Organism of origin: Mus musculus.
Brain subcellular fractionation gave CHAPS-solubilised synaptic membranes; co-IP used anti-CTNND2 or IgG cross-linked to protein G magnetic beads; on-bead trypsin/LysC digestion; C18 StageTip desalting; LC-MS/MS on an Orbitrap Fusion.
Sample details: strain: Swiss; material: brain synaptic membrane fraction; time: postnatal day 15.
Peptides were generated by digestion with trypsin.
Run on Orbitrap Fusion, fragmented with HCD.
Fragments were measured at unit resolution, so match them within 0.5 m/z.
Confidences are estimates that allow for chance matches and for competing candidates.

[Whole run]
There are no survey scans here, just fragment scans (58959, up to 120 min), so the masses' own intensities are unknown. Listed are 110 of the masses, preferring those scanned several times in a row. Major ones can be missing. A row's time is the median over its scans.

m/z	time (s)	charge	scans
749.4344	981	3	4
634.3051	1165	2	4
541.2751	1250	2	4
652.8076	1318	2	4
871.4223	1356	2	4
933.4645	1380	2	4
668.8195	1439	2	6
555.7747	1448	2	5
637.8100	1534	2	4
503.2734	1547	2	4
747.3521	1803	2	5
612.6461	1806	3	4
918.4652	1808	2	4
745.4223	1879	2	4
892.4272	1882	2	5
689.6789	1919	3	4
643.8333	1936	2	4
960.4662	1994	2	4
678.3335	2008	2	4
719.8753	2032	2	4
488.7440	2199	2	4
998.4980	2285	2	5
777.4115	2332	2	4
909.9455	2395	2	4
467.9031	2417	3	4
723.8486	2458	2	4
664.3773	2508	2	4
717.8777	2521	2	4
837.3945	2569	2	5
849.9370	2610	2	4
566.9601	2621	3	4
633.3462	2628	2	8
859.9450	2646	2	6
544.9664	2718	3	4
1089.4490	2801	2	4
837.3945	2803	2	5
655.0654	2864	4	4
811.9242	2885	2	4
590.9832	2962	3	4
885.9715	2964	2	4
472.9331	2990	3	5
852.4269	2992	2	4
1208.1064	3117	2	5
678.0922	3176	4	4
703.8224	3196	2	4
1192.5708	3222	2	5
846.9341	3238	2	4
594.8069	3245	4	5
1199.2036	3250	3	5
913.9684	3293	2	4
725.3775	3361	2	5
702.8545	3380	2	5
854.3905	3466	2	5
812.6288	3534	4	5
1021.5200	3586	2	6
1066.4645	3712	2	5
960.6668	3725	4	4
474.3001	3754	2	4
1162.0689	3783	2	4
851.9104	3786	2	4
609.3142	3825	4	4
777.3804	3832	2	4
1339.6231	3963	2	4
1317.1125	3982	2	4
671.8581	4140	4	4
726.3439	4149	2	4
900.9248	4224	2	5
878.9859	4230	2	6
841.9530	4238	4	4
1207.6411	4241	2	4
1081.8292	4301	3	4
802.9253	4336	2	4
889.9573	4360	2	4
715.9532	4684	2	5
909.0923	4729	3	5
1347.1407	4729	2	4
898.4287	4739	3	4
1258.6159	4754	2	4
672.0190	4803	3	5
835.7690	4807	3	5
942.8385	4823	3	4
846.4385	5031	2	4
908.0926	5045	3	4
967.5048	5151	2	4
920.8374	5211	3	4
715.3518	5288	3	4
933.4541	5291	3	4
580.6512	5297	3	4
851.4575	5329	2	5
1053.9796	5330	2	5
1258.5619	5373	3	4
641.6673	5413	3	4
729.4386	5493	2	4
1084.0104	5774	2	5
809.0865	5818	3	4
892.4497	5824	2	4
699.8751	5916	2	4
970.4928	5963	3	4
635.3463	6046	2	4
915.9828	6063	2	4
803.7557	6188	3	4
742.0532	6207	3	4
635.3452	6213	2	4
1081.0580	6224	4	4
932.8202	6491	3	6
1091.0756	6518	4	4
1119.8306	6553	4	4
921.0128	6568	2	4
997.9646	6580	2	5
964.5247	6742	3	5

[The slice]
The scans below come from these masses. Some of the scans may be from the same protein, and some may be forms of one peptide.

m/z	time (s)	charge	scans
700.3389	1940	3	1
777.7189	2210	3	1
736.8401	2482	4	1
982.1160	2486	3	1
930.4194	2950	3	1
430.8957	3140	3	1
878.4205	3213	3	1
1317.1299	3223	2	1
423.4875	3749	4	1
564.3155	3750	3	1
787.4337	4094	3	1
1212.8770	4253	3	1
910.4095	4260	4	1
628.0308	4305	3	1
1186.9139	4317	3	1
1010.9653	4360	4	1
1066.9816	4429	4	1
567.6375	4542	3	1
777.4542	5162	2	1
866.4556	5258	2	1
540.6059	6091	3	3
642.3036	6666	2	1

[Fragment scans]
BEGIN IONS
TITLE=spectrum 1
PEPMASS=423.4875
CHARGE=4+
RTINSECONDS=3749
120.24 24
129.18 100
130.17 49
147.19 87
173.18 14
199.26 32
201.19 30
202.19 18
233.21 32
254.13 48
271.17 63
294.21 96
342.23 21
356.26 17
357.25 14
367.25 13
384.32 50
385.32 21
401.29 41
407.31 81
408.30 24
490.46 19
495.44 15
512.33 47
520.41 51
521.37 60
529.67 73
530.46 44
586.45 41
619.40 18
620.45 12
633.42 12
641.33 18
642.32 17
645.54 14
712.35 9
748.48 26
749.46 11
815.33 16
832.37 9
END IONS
Peak identities: 147.19 = y1 +K, 294.21 = y2 +F, 407.31 = y3 +L, 520.41 = y4 +L, 633.42 = y5 +I, 748.48 = y6 +D, 490.46 = y8++ +CK, 271.17 = b2 +NR, 384.32 = b3 +L, 512.33 = b4 +Q, 641.33 = b5 +E, 712.35 = b6 +A, 815.33 = b7 +C, 529.67 = b9++ +KD, 586.45 = b10++ +I, 129.18 = y1-H2O, 645.54 = y11-H2O++, 254.13 = b2-NH3, 367.25 = b3-NH3, 356.26 = a3, 120.24 = F immonium, 749.46 = y6 isotope
Sequences that fit: {"NRLQEACKDILLFK": "almost certain, 99%"}
Protein: cAMP-dependent protein kinase type II-beta regulatory subunit (Prkar2b, P31324)

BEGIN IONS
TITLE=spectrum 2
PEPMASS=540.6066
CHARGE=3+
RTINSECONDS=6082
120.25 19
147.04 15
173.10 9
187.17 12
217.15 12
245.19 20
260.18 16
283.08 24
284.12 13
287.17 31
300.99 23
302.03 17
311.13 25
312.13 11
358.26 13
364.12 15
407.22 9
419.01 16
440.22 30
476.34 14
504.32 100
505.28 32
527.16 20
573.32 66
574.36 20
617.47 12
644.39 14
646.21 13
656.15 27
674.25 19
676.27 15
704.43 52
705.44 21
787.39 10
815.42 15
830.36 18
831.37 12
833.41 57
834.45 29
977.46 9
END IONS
Peak identities: 147.04 = y1 +K, 260.18 = y2 +L, 407.22 = y3 +F, 504.32 = y4 +P, 617.47 = y5 +L, 704.43 = y6 +S, 833.41 = y7 +E, 311.13 = b2 +M(+15.99)Y, 440.22 = b3 +E, 527.16 = b4 +S, 674.25 = b5 +F, 787.39 = b6 +I, 815.42 = y7-H2O, 283.08 = a2, 505.28 = y4 isotope, 705.44 = y6 isotope, 834.45 = y7 isotope
Sequences that fit: {"M(+15.99)YESFIESLPFLK": "almost certain, 99%"}
Protein: cAMP-dependent protein kinase type II-beta regulatory subunit (Prkar2b, P31324)

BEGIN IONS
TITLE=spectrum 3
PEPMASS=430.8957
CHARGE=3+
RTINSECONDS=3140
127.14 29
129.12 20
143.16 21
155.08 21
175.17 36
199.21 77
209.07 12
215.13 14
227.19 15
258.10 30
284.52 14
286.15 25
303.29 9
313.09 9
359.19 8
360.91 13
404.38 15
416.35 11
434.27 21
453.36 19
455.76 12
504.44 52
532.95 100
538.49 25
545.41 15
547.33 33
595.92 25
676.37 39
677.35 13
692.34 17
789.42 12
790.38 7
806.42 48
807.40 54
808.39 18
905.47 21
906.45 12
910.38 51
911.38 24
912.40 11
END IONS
Peak identities: 175.17 = y1 +R, 303.29 = y2 +K, 434.27 = y3 +M, 547.33 = y4 +I, 676.37 = y5 +E, 807.40 = y6 +M, 404.38 = y6++, 910.38 = y7 +C, 455.76 = y7++, 504.44 = y8++ +P, 532.95 = y9++ +G, 227.19 = b2 +LL, 286.15 = y2-NH3, 789.42 = y6-H2O, 199.21 = a2, 677.35 = y5 isotope, 808.39 = y6 isotope, 911.38 = y7 isotope
Sequences that fit: {"LLGPCMEIMKR": "almost certain, 99%"}
Protein: cAMP-dependent protein kinase type II-beta regulatory subunit (Prkar2b, P31324)

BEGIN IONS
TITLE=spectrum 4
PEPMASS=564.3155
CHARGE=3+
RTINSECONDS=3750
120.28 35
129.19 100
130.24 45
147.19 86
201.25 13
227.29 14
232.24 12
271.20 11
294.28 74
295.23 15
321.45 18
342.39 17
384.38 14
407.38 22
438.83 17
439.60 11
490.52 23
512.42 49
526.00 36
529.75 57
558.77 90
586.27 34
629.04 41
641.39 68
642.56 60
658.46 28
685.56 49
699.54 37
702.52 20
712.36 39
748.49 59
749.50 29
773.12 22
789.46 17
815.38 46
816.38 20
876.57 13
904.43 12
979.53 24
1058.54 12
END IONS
Same neutral mass as scan 1, in a different charge state and at about the same time. Shared peaks include scan 1's b7, b9++, b10++, y1, y2, y3, y6 and y8++.
Peak identities: 147.19 = y1 +K, 294.28 = y2 +F, 407.38 = y3 +L, 748.49 = y6 +DIL, 876.57 = y7 +K, 438.83 = y7++, 979.53 = y8 +C, 490.52 = y8++, 526.00 = y9++ +A, 271.20 = b2 +NR, 384.38 = b3 +L, 512.42 = b4 +Q, 641.39 = b5 +E, 712.36 = b6 +A, 815.38 = b7 +C, 1058.54 = b9 +KD, 529.75 = b9++, 586.27 = b10++ +I, 699.54 = b12++ +LL, 773.12 = b13++ +F, 129.19 = y1-H2O, 321.45 = b5++ or y8-H2O+++, 558.77 = p-H2O+++, 120.28 = F immonium, 749.50 = y6 isotope, 816.38 = b7 isotope
Sequences that fit: {"NRLQEACKDILLFK": "almost certain, 99%"}
Protein: cAMP-dependent protein kinase type II-beta regulatory subunit (Prkar2b, P31324)

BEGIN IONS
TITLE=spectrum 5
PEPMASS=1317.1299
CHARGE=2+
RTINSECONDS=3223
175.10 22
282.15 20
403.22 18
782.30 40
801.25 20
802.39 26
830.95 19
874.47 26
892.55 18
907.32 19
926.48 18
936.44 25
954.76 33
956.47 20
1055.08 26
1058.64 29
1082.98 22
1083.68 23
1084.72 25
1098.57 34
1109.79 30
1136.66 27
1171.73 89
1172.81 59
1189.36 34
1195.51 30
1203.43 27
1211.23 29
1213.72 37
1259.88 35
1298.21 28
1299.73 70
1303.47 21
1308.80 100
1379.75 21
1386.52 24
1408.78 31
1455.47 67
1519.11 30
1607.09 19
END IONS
Peak identities: 175.10 = y1 +R, 403.22 = y3 +ID, 926.48 = y7, 1098.57 = y9 +GD, 1213.72 = y10 +D, 1082.98 = y19++, 1211.23 = y21++ +KE, 892.55 = b8, 1195.51 = y10-H2O, 874.47 = b8-H2O
Sequences that fit: {"LVKEGEHVIDQGDDGDNFYVIDR": "highly likely, 90%"}
Protein: cAMP-dependent protein kinase type II-beta regulatory subunit (Prkar2b, P31324)

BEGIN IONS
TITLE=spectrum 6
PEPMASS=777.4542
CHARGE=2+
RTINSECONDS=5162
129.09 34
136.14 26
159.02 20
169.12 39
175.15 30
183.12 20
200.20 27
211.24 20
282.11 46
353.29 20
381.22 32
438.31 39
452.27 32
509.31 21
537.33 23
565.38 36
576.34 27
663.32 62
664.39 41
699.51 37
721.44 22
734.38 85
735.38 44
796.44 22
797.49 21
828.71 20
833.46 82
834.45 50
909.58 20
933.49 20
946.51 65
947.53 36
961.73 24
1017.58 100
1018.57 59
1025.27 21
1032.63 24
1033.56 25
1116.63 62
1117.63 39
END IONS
Peak identities: 175.15 = y1 +R, 576.34 = y5, 663.32 = y6 +S, 734.38 = y7 +A, 833.46 = y8 +V, 946.51 = y9 +L, 1017.58 = y10 +A, 1116.63 = y11 +V, 699.51 = y14++ +PAL, 438.31 = b5, 537.33 = b6 +V, 721.44 = b8 +AL, 129.09 = a2, 509.31 = a6 or y10++, 735.38 = y7 isotope, 834.45 = y8 isotope, 947.53 = y9 isotope, 1018.57 = y10 isotope, 1117.63 = y11 isotope
Sequences that fit: {"GVPALVALVASSQSVR": "almost certain, 99%"}
Protein: Splicing regulator ARVCF (Arvcf, P98203)

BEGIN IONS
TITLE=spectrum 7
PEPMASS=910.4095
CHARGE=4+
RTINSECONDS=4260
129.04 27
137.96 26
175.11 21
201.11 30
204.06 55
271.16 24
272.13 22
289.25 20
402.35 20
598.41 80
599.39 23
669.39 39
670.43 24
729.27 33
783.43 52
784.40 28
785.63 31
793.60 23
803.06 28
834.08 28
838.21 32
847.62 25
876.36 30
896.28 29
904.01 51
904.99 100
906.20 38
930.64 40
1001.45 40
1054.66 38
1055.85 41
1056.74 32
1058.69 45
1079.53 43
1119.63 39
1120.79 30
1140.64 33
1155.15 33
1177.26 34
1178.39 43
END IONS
Peak identities: 175.11 = y1 +R, 289.25 = y2 +N, 402.35 = y3 +I, 598.41 = y5 +PV, 669.39 = y6 +A, 783.43 = y7 +N, 930.64 = y8 +F, 1001.45 = y9 +A, 1058.69 = y10 +G, 271.16 = b3 +GVN, 1119.63 = b20++, 1155.15 = b21++ +A, 129.04 = a2, 599.39 = y5 isotope, 784.40 = y7 isotope
Sequences that fit: {"GVNFAEEPMRSDSEN(+0.98)GEEEEAAEAGAFNAPVINR with an M+1 precursor": "about even, 55%", "GVNFAEEPMRSDSENGEEEEAAEAGAFNAPVINR with an M+2 precursor": "less likely, 30%"}
Protein: cAMP-dependent protein kinase type II-beta regulatory subunit (Prkar2b, P31324)

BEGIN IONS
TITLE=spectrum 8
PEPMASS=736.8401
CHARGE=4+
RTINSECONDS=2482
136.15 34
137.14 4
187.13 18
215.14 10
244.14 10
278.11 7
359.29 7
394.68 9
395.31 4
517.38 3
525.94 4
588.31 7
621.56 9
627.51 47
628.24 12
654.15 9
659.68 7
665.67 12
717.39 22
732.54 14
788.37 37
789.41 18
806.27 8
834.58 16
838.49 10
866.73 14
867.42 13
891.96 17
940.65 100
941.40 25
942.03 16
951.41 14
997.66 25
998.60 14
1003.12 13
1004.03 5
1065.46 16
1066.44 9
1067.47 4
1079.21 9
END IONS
Peak identities: 244.14 = y2 +PK, 525.94 = y9++, 834.58 = y14++, 891.96 = y15++ +D, 940.65 = y16++ +P, 627.51 = y16+++, 997.66 = y17++ +N, 665.67 = y17+++, 1079.21 = y18++ +Y, 517.38 = b5, 588.31 = b6 +A, 717.39 = b7 +E, 359.29 = b7++, 788.37 = b8 +A, 394.68 = b8++, 951.41 = b9 +Y, 1065.46 = b10 +N, 732.54 = p-H2O++++, 136.15 = Y immonium, 789.41 = b8 isotope, 1066.44 = b10 isotope
Sequences that fit: {"RASVCAEAYNPDEEEDDAESRIIHPK": "highly likely, 90%"}
Protein: cAMP-dependent protein kinase type II-beta regulatory subunit (Prkar2b, P31324)

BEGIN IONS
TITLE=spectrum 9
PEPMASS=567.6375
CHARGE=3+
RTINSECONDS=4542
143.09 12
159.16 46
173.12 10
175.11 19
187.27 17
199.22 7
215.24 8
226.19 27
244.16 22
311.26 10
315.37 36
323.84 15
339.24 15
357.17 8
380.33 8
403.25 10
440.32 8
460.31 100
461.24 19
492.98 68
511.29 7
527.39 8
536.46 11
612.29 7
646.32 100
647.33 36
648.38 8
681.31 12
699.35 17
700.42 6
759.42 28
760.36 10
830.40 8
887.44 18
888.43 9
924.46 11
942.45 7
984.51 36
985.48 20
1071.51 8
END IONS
Peak identities: 175.11 = y1 +R, 403.25 = y3 +LD, 460.31 = y4 +G, 646.32 = y5 +W, 323.84 = y5++, 759.42 = y6 +L, 380.33 = y6++, 830.40 = y7 +A, 887.44 = y8 +G, 984.51 = y9 +P, 492.98 = y9++, 1071.51 = y10 +S, 536.46 = y10++, 143.09 = b2 +AA, 244.16 = b3 +T, 357.17 = b4 +I, 942.45 = b11, 527.39 = y10-H2O++, 226.19 = b3-H2O, 339.24 = b4-H2O, 440.32 = b5-H2O, 511.29 = b6-H2O, 699.35 = b8-H2O, 924.46 = b11-H2O, 159.16 = W immonium, 461.24 = y4 isotope, 647.33 = y5 isotope, 700.42 = b8-H2O isotope, 760.36 = y6 isotope, 888.43 = y8 isotope, 985.48 = y9 isotope
Sequences that fit: {"AATITATSPGALWGLDR": "almost certain, 99%"}
Protein: cAMP-dependent protein kinase type II-beta regulatory subunit (Prkar2b, P31324)

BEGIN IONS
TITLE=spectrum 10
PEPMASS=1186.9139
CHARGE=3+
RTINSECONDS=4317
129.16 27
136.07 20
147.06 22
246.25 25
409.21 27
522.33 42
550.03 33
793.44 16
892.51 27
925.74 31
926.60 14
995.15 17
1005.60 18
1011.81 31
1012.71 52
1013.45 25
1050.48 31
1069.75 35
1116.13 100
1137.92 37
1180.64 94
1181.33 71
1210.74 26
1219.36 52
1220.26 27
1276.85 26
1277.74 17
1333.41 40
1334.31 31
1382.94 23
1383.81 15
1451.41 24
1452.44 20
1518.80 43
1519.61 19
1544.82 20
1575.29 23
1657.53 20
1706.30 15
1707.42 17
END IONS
Peak identities: 147.06 = y1 +K, 246.25 = y2 +V, 409.21 = y3 +Y, 522.33 = y4 +I, 550.03 = y9++, 1011.81 = y17++, 1069.75 = y18++ +D, 1219.36 = y21++ +QGD, 1276.85 = y22++ +D, 1333.41 = y23++ +I, 1382.94 = y24++ +V, 1544.82 = y27++ +GEH, 1116.13 = y29+++ +KE, 793.44 = b7, 892.51 = b8 +V, 1005.60 = b9 +I, 1518.80 = b27++, 1575.29 = b28++ +I, 1050.48 = b28+++, 1706.30 = b30++ +YV, 1137.92 = b30+++, 129.16 = y1-H2O, 1210.74 = y21-H2O++, 925.74 = b25+++ or y15++, 1180.64 = p-H2O+++, 136.07 = Y immonium
Sequences that fit: {"LVKEGEHVIDQGDDGDN(+0.98)FYVIDRGTFDIYVK with an M+1 precursor": "more likely than not, 75%", "LVKEGEHVIDQGDDGDNFYVIDRGTFDIYVK with an M+2 precursor": "less likely, 10%"}
Protein: cAMP-dependent protein kinase type II-beta regulatory subunit (Prkar2b, P31324)

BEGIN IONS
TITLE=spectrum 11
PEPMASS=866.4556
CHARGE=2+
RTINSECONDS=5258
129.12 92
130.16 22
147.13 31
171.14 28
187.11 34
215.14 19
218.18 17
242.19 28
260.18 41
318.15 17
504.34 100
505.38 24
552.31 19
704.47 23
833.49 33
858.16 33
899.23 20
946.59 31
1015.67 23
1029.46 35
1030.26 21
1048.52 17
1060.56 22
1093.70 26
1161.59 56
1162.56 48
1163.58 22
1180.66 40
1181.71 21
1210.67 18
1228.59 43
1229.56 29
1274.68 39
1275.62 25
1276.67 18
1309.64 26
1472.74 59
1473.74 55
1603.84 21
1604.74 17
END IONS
Against scan 2, the neutral mass is about 112.10 Da heavier. The peaks in common include scan 2's y1, y4, y6 and y7. Moved by the same mass: scan 2's b3 to 552.31 (b4 here).
Peak identities: 147.13 = y1 +K, 504.34 = y4 +PFL, 704.47 = y6 +SL, 833.49 = y7 +E, 946.59 = y8 +I, 1093.70 = y9 +F, 1180.66 = y10 +S, 1309.64 = y11 +E, 1472.74 = y12 +Y, 1603.84 = y13 +M, 552.31 = b4, 1228.59 = b10, 129.12 = y1-H2O, 1210.67 = b10-H2O, 242.19 = b2-H2O or y2-H2O, 260.18 = y2 or b2, 505.38 = y4 isotope, 1181.71 = y10 isotope, 1229.56 = b10 isotope, 1473.74 = y12 isotope, 1604.74 = y13 isotope
Sequences that fit: {"KMYESFIESLPFLK": "almost certain, 99%"}
Protein: cAMP-dependent protein kinase type II-beta regulatory subunit (Prkar2b, P31324)

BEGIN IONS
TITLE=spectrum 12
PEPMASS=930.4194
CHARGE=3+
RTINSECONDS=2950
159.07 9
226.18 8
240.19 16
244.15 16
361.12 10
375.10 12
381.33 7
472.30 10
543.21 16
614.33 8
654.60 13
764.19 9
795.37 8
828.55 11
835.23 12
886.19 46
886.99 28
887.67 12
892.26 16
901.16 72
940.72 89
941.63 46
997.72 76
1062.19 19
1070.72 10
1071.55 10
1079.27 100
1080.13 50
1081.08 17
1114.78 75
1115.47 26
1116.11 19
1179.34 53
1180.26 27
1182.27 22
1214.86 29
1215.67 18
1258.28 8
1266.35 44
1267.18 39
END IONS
Peak identities: 244.15 = y2 +PK, 381.33 = y3 +H, 940.72 = y16++, 997.72 = y17++ +N, 1079.27 = y18++ +Y, 1114.78 = y19++ +A, 1179.34 = y20++ +E, 1214.86 = y21++ +A, 1266.35 = y22++ +C, 159.07 = b2 +AS, 361.12 = b4 +VC, 795.37 = b8, 226.18 = y2-H2O, 240.19 = b3-H2O, 543.21 = b6-H2O, 614.33 = b7-H2O, 892.26 = y15++ or b9-NH3
Sequences that fit: {"ASVCAEAYNPDEEEDDAESRIIHPK with an M+1 precursor": "highly likely, 90%"}
Protein: cAMP-dependent protein kinase type II-beta regulatory subunit (Prkar2b, P31324)

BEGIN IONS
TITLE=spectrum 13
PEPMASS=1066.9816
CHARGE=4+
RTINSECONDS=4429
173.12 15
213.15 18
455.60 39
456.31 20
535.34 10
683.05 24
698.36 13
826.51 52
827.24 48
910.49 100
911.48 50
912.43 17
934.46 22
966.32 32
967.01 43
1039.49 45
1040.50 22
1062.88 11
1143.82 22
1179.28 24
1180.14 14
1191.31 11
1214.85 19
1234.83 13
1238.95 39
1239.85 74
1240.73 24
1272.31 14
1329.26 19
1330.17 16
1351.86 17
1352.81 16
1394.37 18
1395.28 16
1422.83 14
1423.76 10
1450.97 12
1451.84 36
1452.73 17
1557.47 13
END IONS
Peak identities: 535.34 = y5, 698.36 = y6 +Y, 683.05 = y12++, 1234.83 = y34+++, 1143.82 = b20++, 1179.28 = b21++ +A, 1214.85 = b22++ +A, 1272.31 = b23++ +D, 1394.37 = b25++ +DE, 1422.83 = b26++ +G, 1450.97 = b27++ +G, 1557.47 = b29++ +PD, 173.12 = a2, 455.60 = b8++ or y8++, 910.49 = y8 or b8, 1039.49 = y9 or b9, 1062.88 = p-H2O++++
Sequences that fit: {"SLPEHFQAEPYGLEDDTRSLAADDEGGPDLEPDYSTATR": "highly likely, 90%"}
Protein: Splicing regulator ARVCF (Arvcf, P98203)

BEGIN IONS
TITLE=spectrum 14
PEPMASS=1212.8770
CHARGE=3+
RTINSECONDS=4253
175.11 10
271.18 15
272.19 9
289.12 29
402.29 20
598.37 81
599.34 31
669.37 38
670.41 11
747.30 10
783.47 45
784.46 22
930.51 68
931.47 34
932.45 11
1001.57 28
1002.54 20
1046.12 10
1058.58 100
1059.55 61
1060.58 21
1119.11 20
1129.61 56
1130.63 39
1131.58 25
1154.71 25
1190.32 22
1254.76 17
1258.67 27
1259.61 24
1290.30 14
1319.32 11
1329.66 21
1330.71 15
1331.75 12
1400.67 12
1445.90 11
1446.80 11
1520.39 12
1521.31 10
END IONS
Peak identities: 175.11 = y1 +R, 289.12 = y2 +N, 402.29 = y3 +I, 598.37 = y5 +PV, 669.37 = y6 +A, 783.47 = y7 +N, 930.51 = y8 +F, 1001.57 = y9 +A, 1058.58 = y10 +G, 1129.61 = y11 +A, 1258.67 = y12 +E, 1329.66 = y13 +A, 1400.67 = y14 +A, 1445.90 = y27++, 271.18 = b3 +GVN, 747.30 = b7, 1119.11 = b20++, 1154.71 = b21++ +A, 1190.32 = b22++ +A, 1254.76 = b23++ +E, 1290.30 = b24++ +A, 1520.39 = b29++, 599.34 = y5 isotope, 670.41 = y6 isotope, 784.46 = y7 isotope, 931.47 = y8 isotope, 1002.54 = y9 isotope, 1059.55 = y10 isotope, 1130.63 = y11 isotope, 1259.61 = y12 isotope, 1330.71 = y13 isotope
Sequences that fit: {"GVNFAEEPMRSDSENGEEEEAAEAGAFNAPVINR": "almost certain, 99%"}
Protein: cAMP-dependent protein kinase type II-beta regulatory subunit (Prkar2b, P31324)

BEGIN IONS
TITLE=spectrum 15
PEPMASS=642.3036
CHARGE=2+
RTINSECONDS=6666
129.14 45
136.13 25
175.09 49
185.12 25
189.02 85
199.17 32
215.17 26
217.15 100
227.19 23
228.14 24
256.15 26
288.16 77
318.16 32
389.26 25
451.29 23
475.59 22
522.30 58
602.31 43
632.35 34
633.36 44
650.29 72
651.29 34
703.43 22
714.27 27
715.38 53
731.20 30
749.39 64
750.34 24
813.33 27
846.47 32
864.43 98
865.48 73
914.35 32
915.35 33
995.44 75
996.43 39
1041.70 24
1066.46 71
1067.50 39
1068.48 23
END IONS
Peak identities: 175.09 = y1 +R, 451.29 = y3 +FE, 522.30 = y4 +A, 650.29 = y5 +Q, 749.39 = y6 +V, 864.43 = y7 +D, 995.44 = y8 +M, 1066.46 = y9 +A, 217.15 = b2 +CL, 288.16 = b3 +A, 199.17 = b2-H2O, 189.02 = a2, 651.29 = y5 isotope, 750.34 = y6 isotope, 996.43 = y8 isotope, 1067.50 = y9 isotope
Sequences that fit: {"CLAMDVQAFER with an M+1 precursor": "almost certain, 99%"}
Protein: cAMP-dependent protein kinase type II-beta regulatory subunit (Prkar2b, P31324)

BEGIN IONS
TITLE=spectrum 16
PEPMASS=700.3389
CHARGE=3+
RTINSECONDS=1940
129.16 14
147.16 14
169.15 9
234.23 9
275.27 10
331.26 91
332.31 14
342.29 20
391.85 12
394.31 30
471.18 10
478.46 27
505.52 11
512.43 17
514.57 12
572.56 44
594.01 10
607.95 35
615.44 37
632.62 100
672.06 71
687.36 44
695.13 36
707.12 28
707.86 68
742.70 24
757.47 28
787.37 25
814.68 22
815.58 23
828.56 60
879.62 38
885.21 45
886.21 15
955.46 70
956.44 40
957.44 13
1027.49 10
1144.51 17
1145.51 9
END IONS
Peak identities: 147.16 = y1 +K, 234.23 = y2 +S, 331.26 = y3 +P, 615.44 = y7, 757.47 = y9 +AA, 828.56 = y10 +A, 879.62 = y19++, 632.62 = y20+++ +H, 342.29 = b3 +FGH, 471.18 = b4 +E, 572.56 = b10++, 607.95 = b11++ +A, 672.06 = b13++ +GA, 742.70 = b15++ +AA, 885.21 = b19++, 129.16 = y1-H2O, 514.57 = b16+++ or b9++
Sequences that fit: {"FGHEGRTWGDAGAAAGGGIPSK": "almost certain, 99%"}
Protein: cAMP-dependent protein kinase type II-beta regulatory subunit (Prkar2b, P31324)

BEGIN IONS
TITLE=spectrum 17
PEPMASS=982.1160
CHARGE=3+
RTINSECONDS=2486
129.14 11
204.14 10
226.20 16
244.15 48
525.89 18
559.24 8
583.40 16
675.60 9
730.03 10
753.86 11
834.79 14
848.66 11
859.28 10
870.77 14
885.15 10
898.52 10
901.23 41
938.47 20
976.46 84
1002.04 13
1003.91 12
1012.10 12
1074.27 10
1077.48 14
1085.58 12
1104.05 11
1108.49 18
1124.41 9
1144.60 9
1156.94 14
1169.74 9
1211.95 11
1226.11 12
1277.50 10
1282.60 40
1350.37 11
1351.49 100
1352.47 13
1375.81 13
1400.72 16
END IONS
Same neutral mass as scan 8, at another charge and at about the same time. Recurring here: that scan's y2, y9++ and y14++.
Peak identities: 244.15 = y2 +PK, 525.89 = y9++, 583.40 = y10++ +D, 834.79 = y14++, 1277.50 = b12, 1169.74 = b21++, 1226.11 = b22++ +I, 1282.60 = b23++ +I, 1351.49 = b24++ +H, 901.23 = b24+++, 226.20 = y2-H2O, 1144.60 = b11-H2O, 129.14 = a1 or y1-H2O, 976.46 = p-H2O+++
Sequences that fit: {"RASVCAEAYNPDEEEDDAESRIIHPK": "highly likely, 90%"}
Protein: cAMP-dependent protein kinase type II-beta regulatory subunit (Prkar2b, P31324)

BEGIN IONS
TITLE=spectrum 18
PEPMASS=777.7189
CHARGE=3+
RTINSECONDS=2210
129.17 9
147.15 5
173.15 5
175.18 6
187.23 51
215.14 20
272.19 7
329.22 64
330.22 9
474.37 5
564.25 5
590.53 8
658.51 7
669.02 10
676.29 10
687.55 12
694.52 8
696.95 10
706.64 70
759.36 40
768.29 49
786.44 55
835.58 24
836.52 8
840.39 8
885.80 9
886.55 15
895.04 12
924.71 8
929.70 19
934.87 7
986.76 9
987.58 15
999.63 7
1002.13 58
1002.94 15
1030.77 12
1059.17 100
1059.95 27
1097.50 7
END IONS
Peak identities: 175.18 = y1 +R, 329.22 = y3 +PG, 835.58 = y15++, 885.80 = y16++ +T, 929.70 = y17++ +S, 986.76 = y18++ +D, 658.51 = y18+++, 1030.77 = y19++ +S, 687.55 = y19+++, 1059.17 = y20++ +G, 706.64 = y20+++, 215.14 = b2 +TL, 272.19 = b3 +G, 474.37 = b5 +SD, 1002.13 = b19++, 187.23 = a2
Sequences that fit: {"TLGSDSTGDTSEKELLRPDPGR": "highly likely, 90%"}
Protein: Splicing regulator ARVCF (Arvcf, P98203)

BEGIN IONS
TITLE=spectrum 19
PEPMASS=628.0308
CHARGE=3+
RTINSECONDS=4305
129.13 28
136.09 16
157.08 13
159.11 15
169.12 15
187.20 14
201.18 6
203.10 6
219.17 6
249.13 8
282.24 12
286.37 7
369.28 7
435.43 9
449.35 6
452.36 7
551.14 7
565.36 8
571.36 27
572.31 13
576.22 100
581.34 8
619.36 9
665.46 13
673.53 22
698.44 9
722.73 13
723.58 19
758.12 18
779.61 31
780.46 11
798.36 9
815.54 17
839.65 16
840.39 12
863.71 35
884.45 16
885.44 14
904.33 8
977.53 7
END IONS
Peak identities: 581.34 = y11++, 673.53 = y13++ +AL, 449.35 = y13+++, 722.73 = y14++ +V, 779.61 = y15++ +L, 863.71 = y17++ +PA, 576.22 = y17+++, 157.08 = b2 +GV, 201.18 = y2-NH3, 129.13 = a2 or y1-H2O
Sequences that fit: {"GVPALVALVASSQSVREAK": "highly likely, 90%"}
Protein: Splicing regulator ARVCF (Arvcf, P98203)

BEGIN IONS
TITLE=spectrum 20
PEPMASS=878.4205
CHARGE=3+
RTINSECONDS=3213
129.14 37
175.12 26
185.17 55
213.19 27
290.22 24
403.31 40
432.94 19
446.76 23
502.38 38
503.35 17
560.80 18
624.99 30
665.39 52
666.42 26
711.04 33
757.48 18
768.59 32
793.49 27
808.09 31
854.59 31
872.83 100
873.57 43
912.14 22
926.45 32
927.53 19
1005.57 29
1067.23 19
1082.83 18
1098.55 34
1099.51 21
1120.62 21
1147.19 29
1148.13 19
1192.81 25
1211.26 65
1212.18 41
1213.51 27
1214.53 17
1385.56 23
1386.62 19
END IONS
Same neutral mass as scan 5, in a different charge state and at about the same time. The peaks in common include that scan's y1, y3, y7, y9, y10, y19++ and y21++.
Peak identities: 175.12 = y1 +R, 290.22 = y2 +D, 403.31 = y3 +I, 502.38 = y4 +V, 665.39 = y5 +Y, 926.45 = y7 +NF, 1098.55 = y9 +GD, 1213.51 = y10 +D, 1385.56 = y12 +GD, 757.48 = y13++ +Q, 1082.83 = y19++, 1147.19 = y20++ +E, 1211.26 = y21++ +K, 808.09 = y21+++, 213.19 = b2 +LV, 793.49 = b7, 446.76 = b8++ +V, 1005.57 = b9 +I, 1120.62 = b10 +D, 560.80 = b10++, 624.99 = b11++ +Q, 711.04 = b13++ +GD, 768.59 = b14++ +D, 854.59 = b16++ +GD, 185.17 = a2, 872.83 = p-H2O+++, 666.42 = y5 isotope, 927.53 = y7 isotope, 1099.51 = y9 isotope, 1214.53 = y10 isotope, 1386.62 = y12 isotope
Sequences that fit: {"LVKEGEHVIDQGDDGDNFYVIDR": "almost certain, 99%"}
Protein: cAMP-dependent protein kinase type II-beta regulatory subunit (Prkar2b, P31324)

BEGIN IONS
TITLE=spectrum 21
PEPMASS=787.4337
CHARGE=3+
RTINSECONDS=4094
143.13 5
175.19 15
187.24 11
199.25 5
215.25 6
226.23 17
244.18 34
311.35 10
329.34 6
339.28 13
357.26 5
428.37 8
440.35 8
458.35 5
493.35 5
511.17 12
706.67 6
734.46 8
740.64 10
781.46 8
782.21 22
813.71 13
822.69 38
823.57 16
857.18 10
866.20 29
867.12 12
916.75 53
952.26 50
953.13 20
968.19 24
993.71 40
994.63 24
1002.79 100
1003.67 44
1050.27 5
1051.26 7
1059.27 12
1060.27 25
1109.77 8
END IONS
Against scan 9, the neutral mass is about 659.39 Da heavier. Recurring here: scan 9's b2, b3, b4 and y1. Moved by the same mass, divided by the ion's charge: that scan's y9++ to 822.69 (y14++ here), y10++ to 866.20 (y15++ here).
Peak identities: 175.19 = y1 +R, 822.69 = y14++, 866.20 = y15++ +S, 916.75 = y16++ +T, 952.26 = y17++ +A, 1002.79 = y18++ +T, 1059.27 = y19++ +I, 1109.77 = y20++ +T, 143.13 = b2 +AA, 244.18 = b3 +T, 357.26 = b4 +I, 458.35 = b5 +T, 813.71 = y14-H2O++, 857.18 = y15-H2O++, 993.71 = y18-H2O++, 1050.27 = y19-H2O++, 226.23 = b3-H2O, 339.28 = b4-H2O, 440.35 = b5-H2O, 511.17 = b6-H2O, 329.34 = a4, 781.46 = p-H2O+++
Sequences that fit: {"AATITATSPGALWGLDRVTFRR": "highly likely, 90%"}
Protein: cAMP-dependent protein kinase type II-beta regulatory subunit (Prkar2b, P31324)

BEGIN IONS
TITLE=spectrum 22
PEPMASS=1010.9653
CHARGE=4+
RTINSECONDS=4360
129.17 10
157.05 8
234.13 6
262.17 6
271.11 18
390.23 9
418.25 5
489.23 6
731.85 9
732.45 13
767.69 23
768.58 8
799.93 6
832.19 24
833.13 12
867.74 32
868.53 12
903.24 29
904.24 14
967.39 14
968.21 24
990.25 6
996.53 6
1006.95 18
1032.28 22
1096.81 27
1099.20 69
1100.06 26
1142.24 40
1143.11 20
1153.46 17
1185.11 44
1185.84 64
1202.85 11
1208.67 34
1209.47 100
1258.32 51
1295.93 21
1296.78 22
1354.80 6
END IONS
Peak identities: 767.69 = y14++, 867.74 = y16++ +AE, 903.24 = y17++ +A, 967.39 = y18++ +E, 1032.28 = y19++ +E, 1096.81 = y20++ +E, 1354.80 = y25++, 1099.20 = y30+++, 1142.24 = y31+++ +E, 1185.11 = y32+++ +E, 1208.67 = y33+++ +A, 1295.93 = y35+++ +NF, 157.05 = b2 +GV, 271.11 = b3 +N, 418.25 = b4 +F, 489.23 = b5 +A, 990.25 = b18++, 129.17 = a2, 390.23 = a4, 731.85 = y13++ or y20+++, 832.19 = y15++ or b15++
Sequences that fit: {"GVNFAEEPMRSDSENGEEEEAAEAGAFNAPVINRFTR": "highly likely, 90%"}
Protein: cAMP-dependent protein kinase type II-beta regulatory subunit (Prkar2b, P31324)

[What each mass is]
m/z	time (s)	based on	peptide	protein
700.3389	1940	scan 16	FGHEGRTWGDAGAAAGGGIPSK	Prkar2b
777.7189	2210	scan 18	TLGSDSTGDTSEKELLRPDPGR	Arvcf
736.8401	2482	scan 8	RASVCAEAYNPDEEEDDAESRIIHPK	Prkar2b
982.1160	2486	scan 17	RASVCAEAYNPDEEEDDAESRIIHPK	Prkar2b
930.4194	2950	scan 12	ASVCAEAYNPDEEEDDAESRIIHPK with an M+1 precursor	Prkar2b
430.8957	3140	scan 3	LLGPCMEIMKR	Prkar2b
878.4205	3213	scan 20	LVKEGEHVIDQGDDGDNFYVIDR	Prkar2b
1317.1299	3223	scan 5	LVKEGEHVIDQGDDGDNFYVIDR	Prkar2b
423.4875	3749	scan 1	NRLQEACKDILLFK	Prkar2b
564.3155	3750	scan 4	NRLQEACKDILLFK	Prkar2b
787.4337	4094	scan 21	AATITATSPGALWGLDRVTFRR	Prkar2b
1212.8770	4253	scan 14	GVNFAEEPMRSDSENGEEEEAAEAGAFNAPVINR	Prkar2b
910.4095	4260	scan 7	GVNFAEEPMRSDSEN(+0.98)GEEEEAAEAGAFNAPVINR with an M+1 precursor (uncertain)	Prkar2b
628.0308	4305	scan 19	GVPALVALVASSQSVREAK	Arvcf
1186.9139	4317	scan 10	LVKEGEHVIDQGDDGDN(+0.98)FYVIDRGTFDIYVK with an M+1 precursor (uncertain)	Prkar2b
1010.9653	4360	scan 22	GVNFAEEPMRSDSENGEEEEAAEAGAFNAPVINRFTR	Prkar2b
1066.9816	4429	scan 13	SLPEHFQAEPYGLEDDTRSLAADDEGGPDLEPDYSTATR	Arvcf
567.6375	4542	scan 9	AATITATSPGALWGLDR	Prkar2b
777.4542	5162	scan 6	GVPALVALVASSQSVR	Arvcf
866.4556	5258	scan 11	KMYESFIESLPFLK	Prkar2b
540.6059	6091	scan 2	M(+15.99)YESFIESLPFLK	Prkar2b
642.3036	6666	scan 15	CLAMDVQAFER with an M+1 precursor	Prkar2b

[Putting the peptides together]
- Scans 1, 2, 3, 4, 5, 7, 8, 9, 10, 11, 12, 14, 15, 16, 17, 20, 21 and 22: 14 peptides of cAMP-dependent protein kinase type II-beta regulatory subunit (Prkar2b, P31324). These scans cover residues 51-135, 141-154, 172-202, 231-252, 263-276 and 371-392 of its 416 residues.
- Scans 6, 13, 18 and 19: 4 peptides of Splicing regulator ARVCF (Arvcf, P98203). These scans cover residues 251-289, 803-821 and 911-932 of its 962 residues.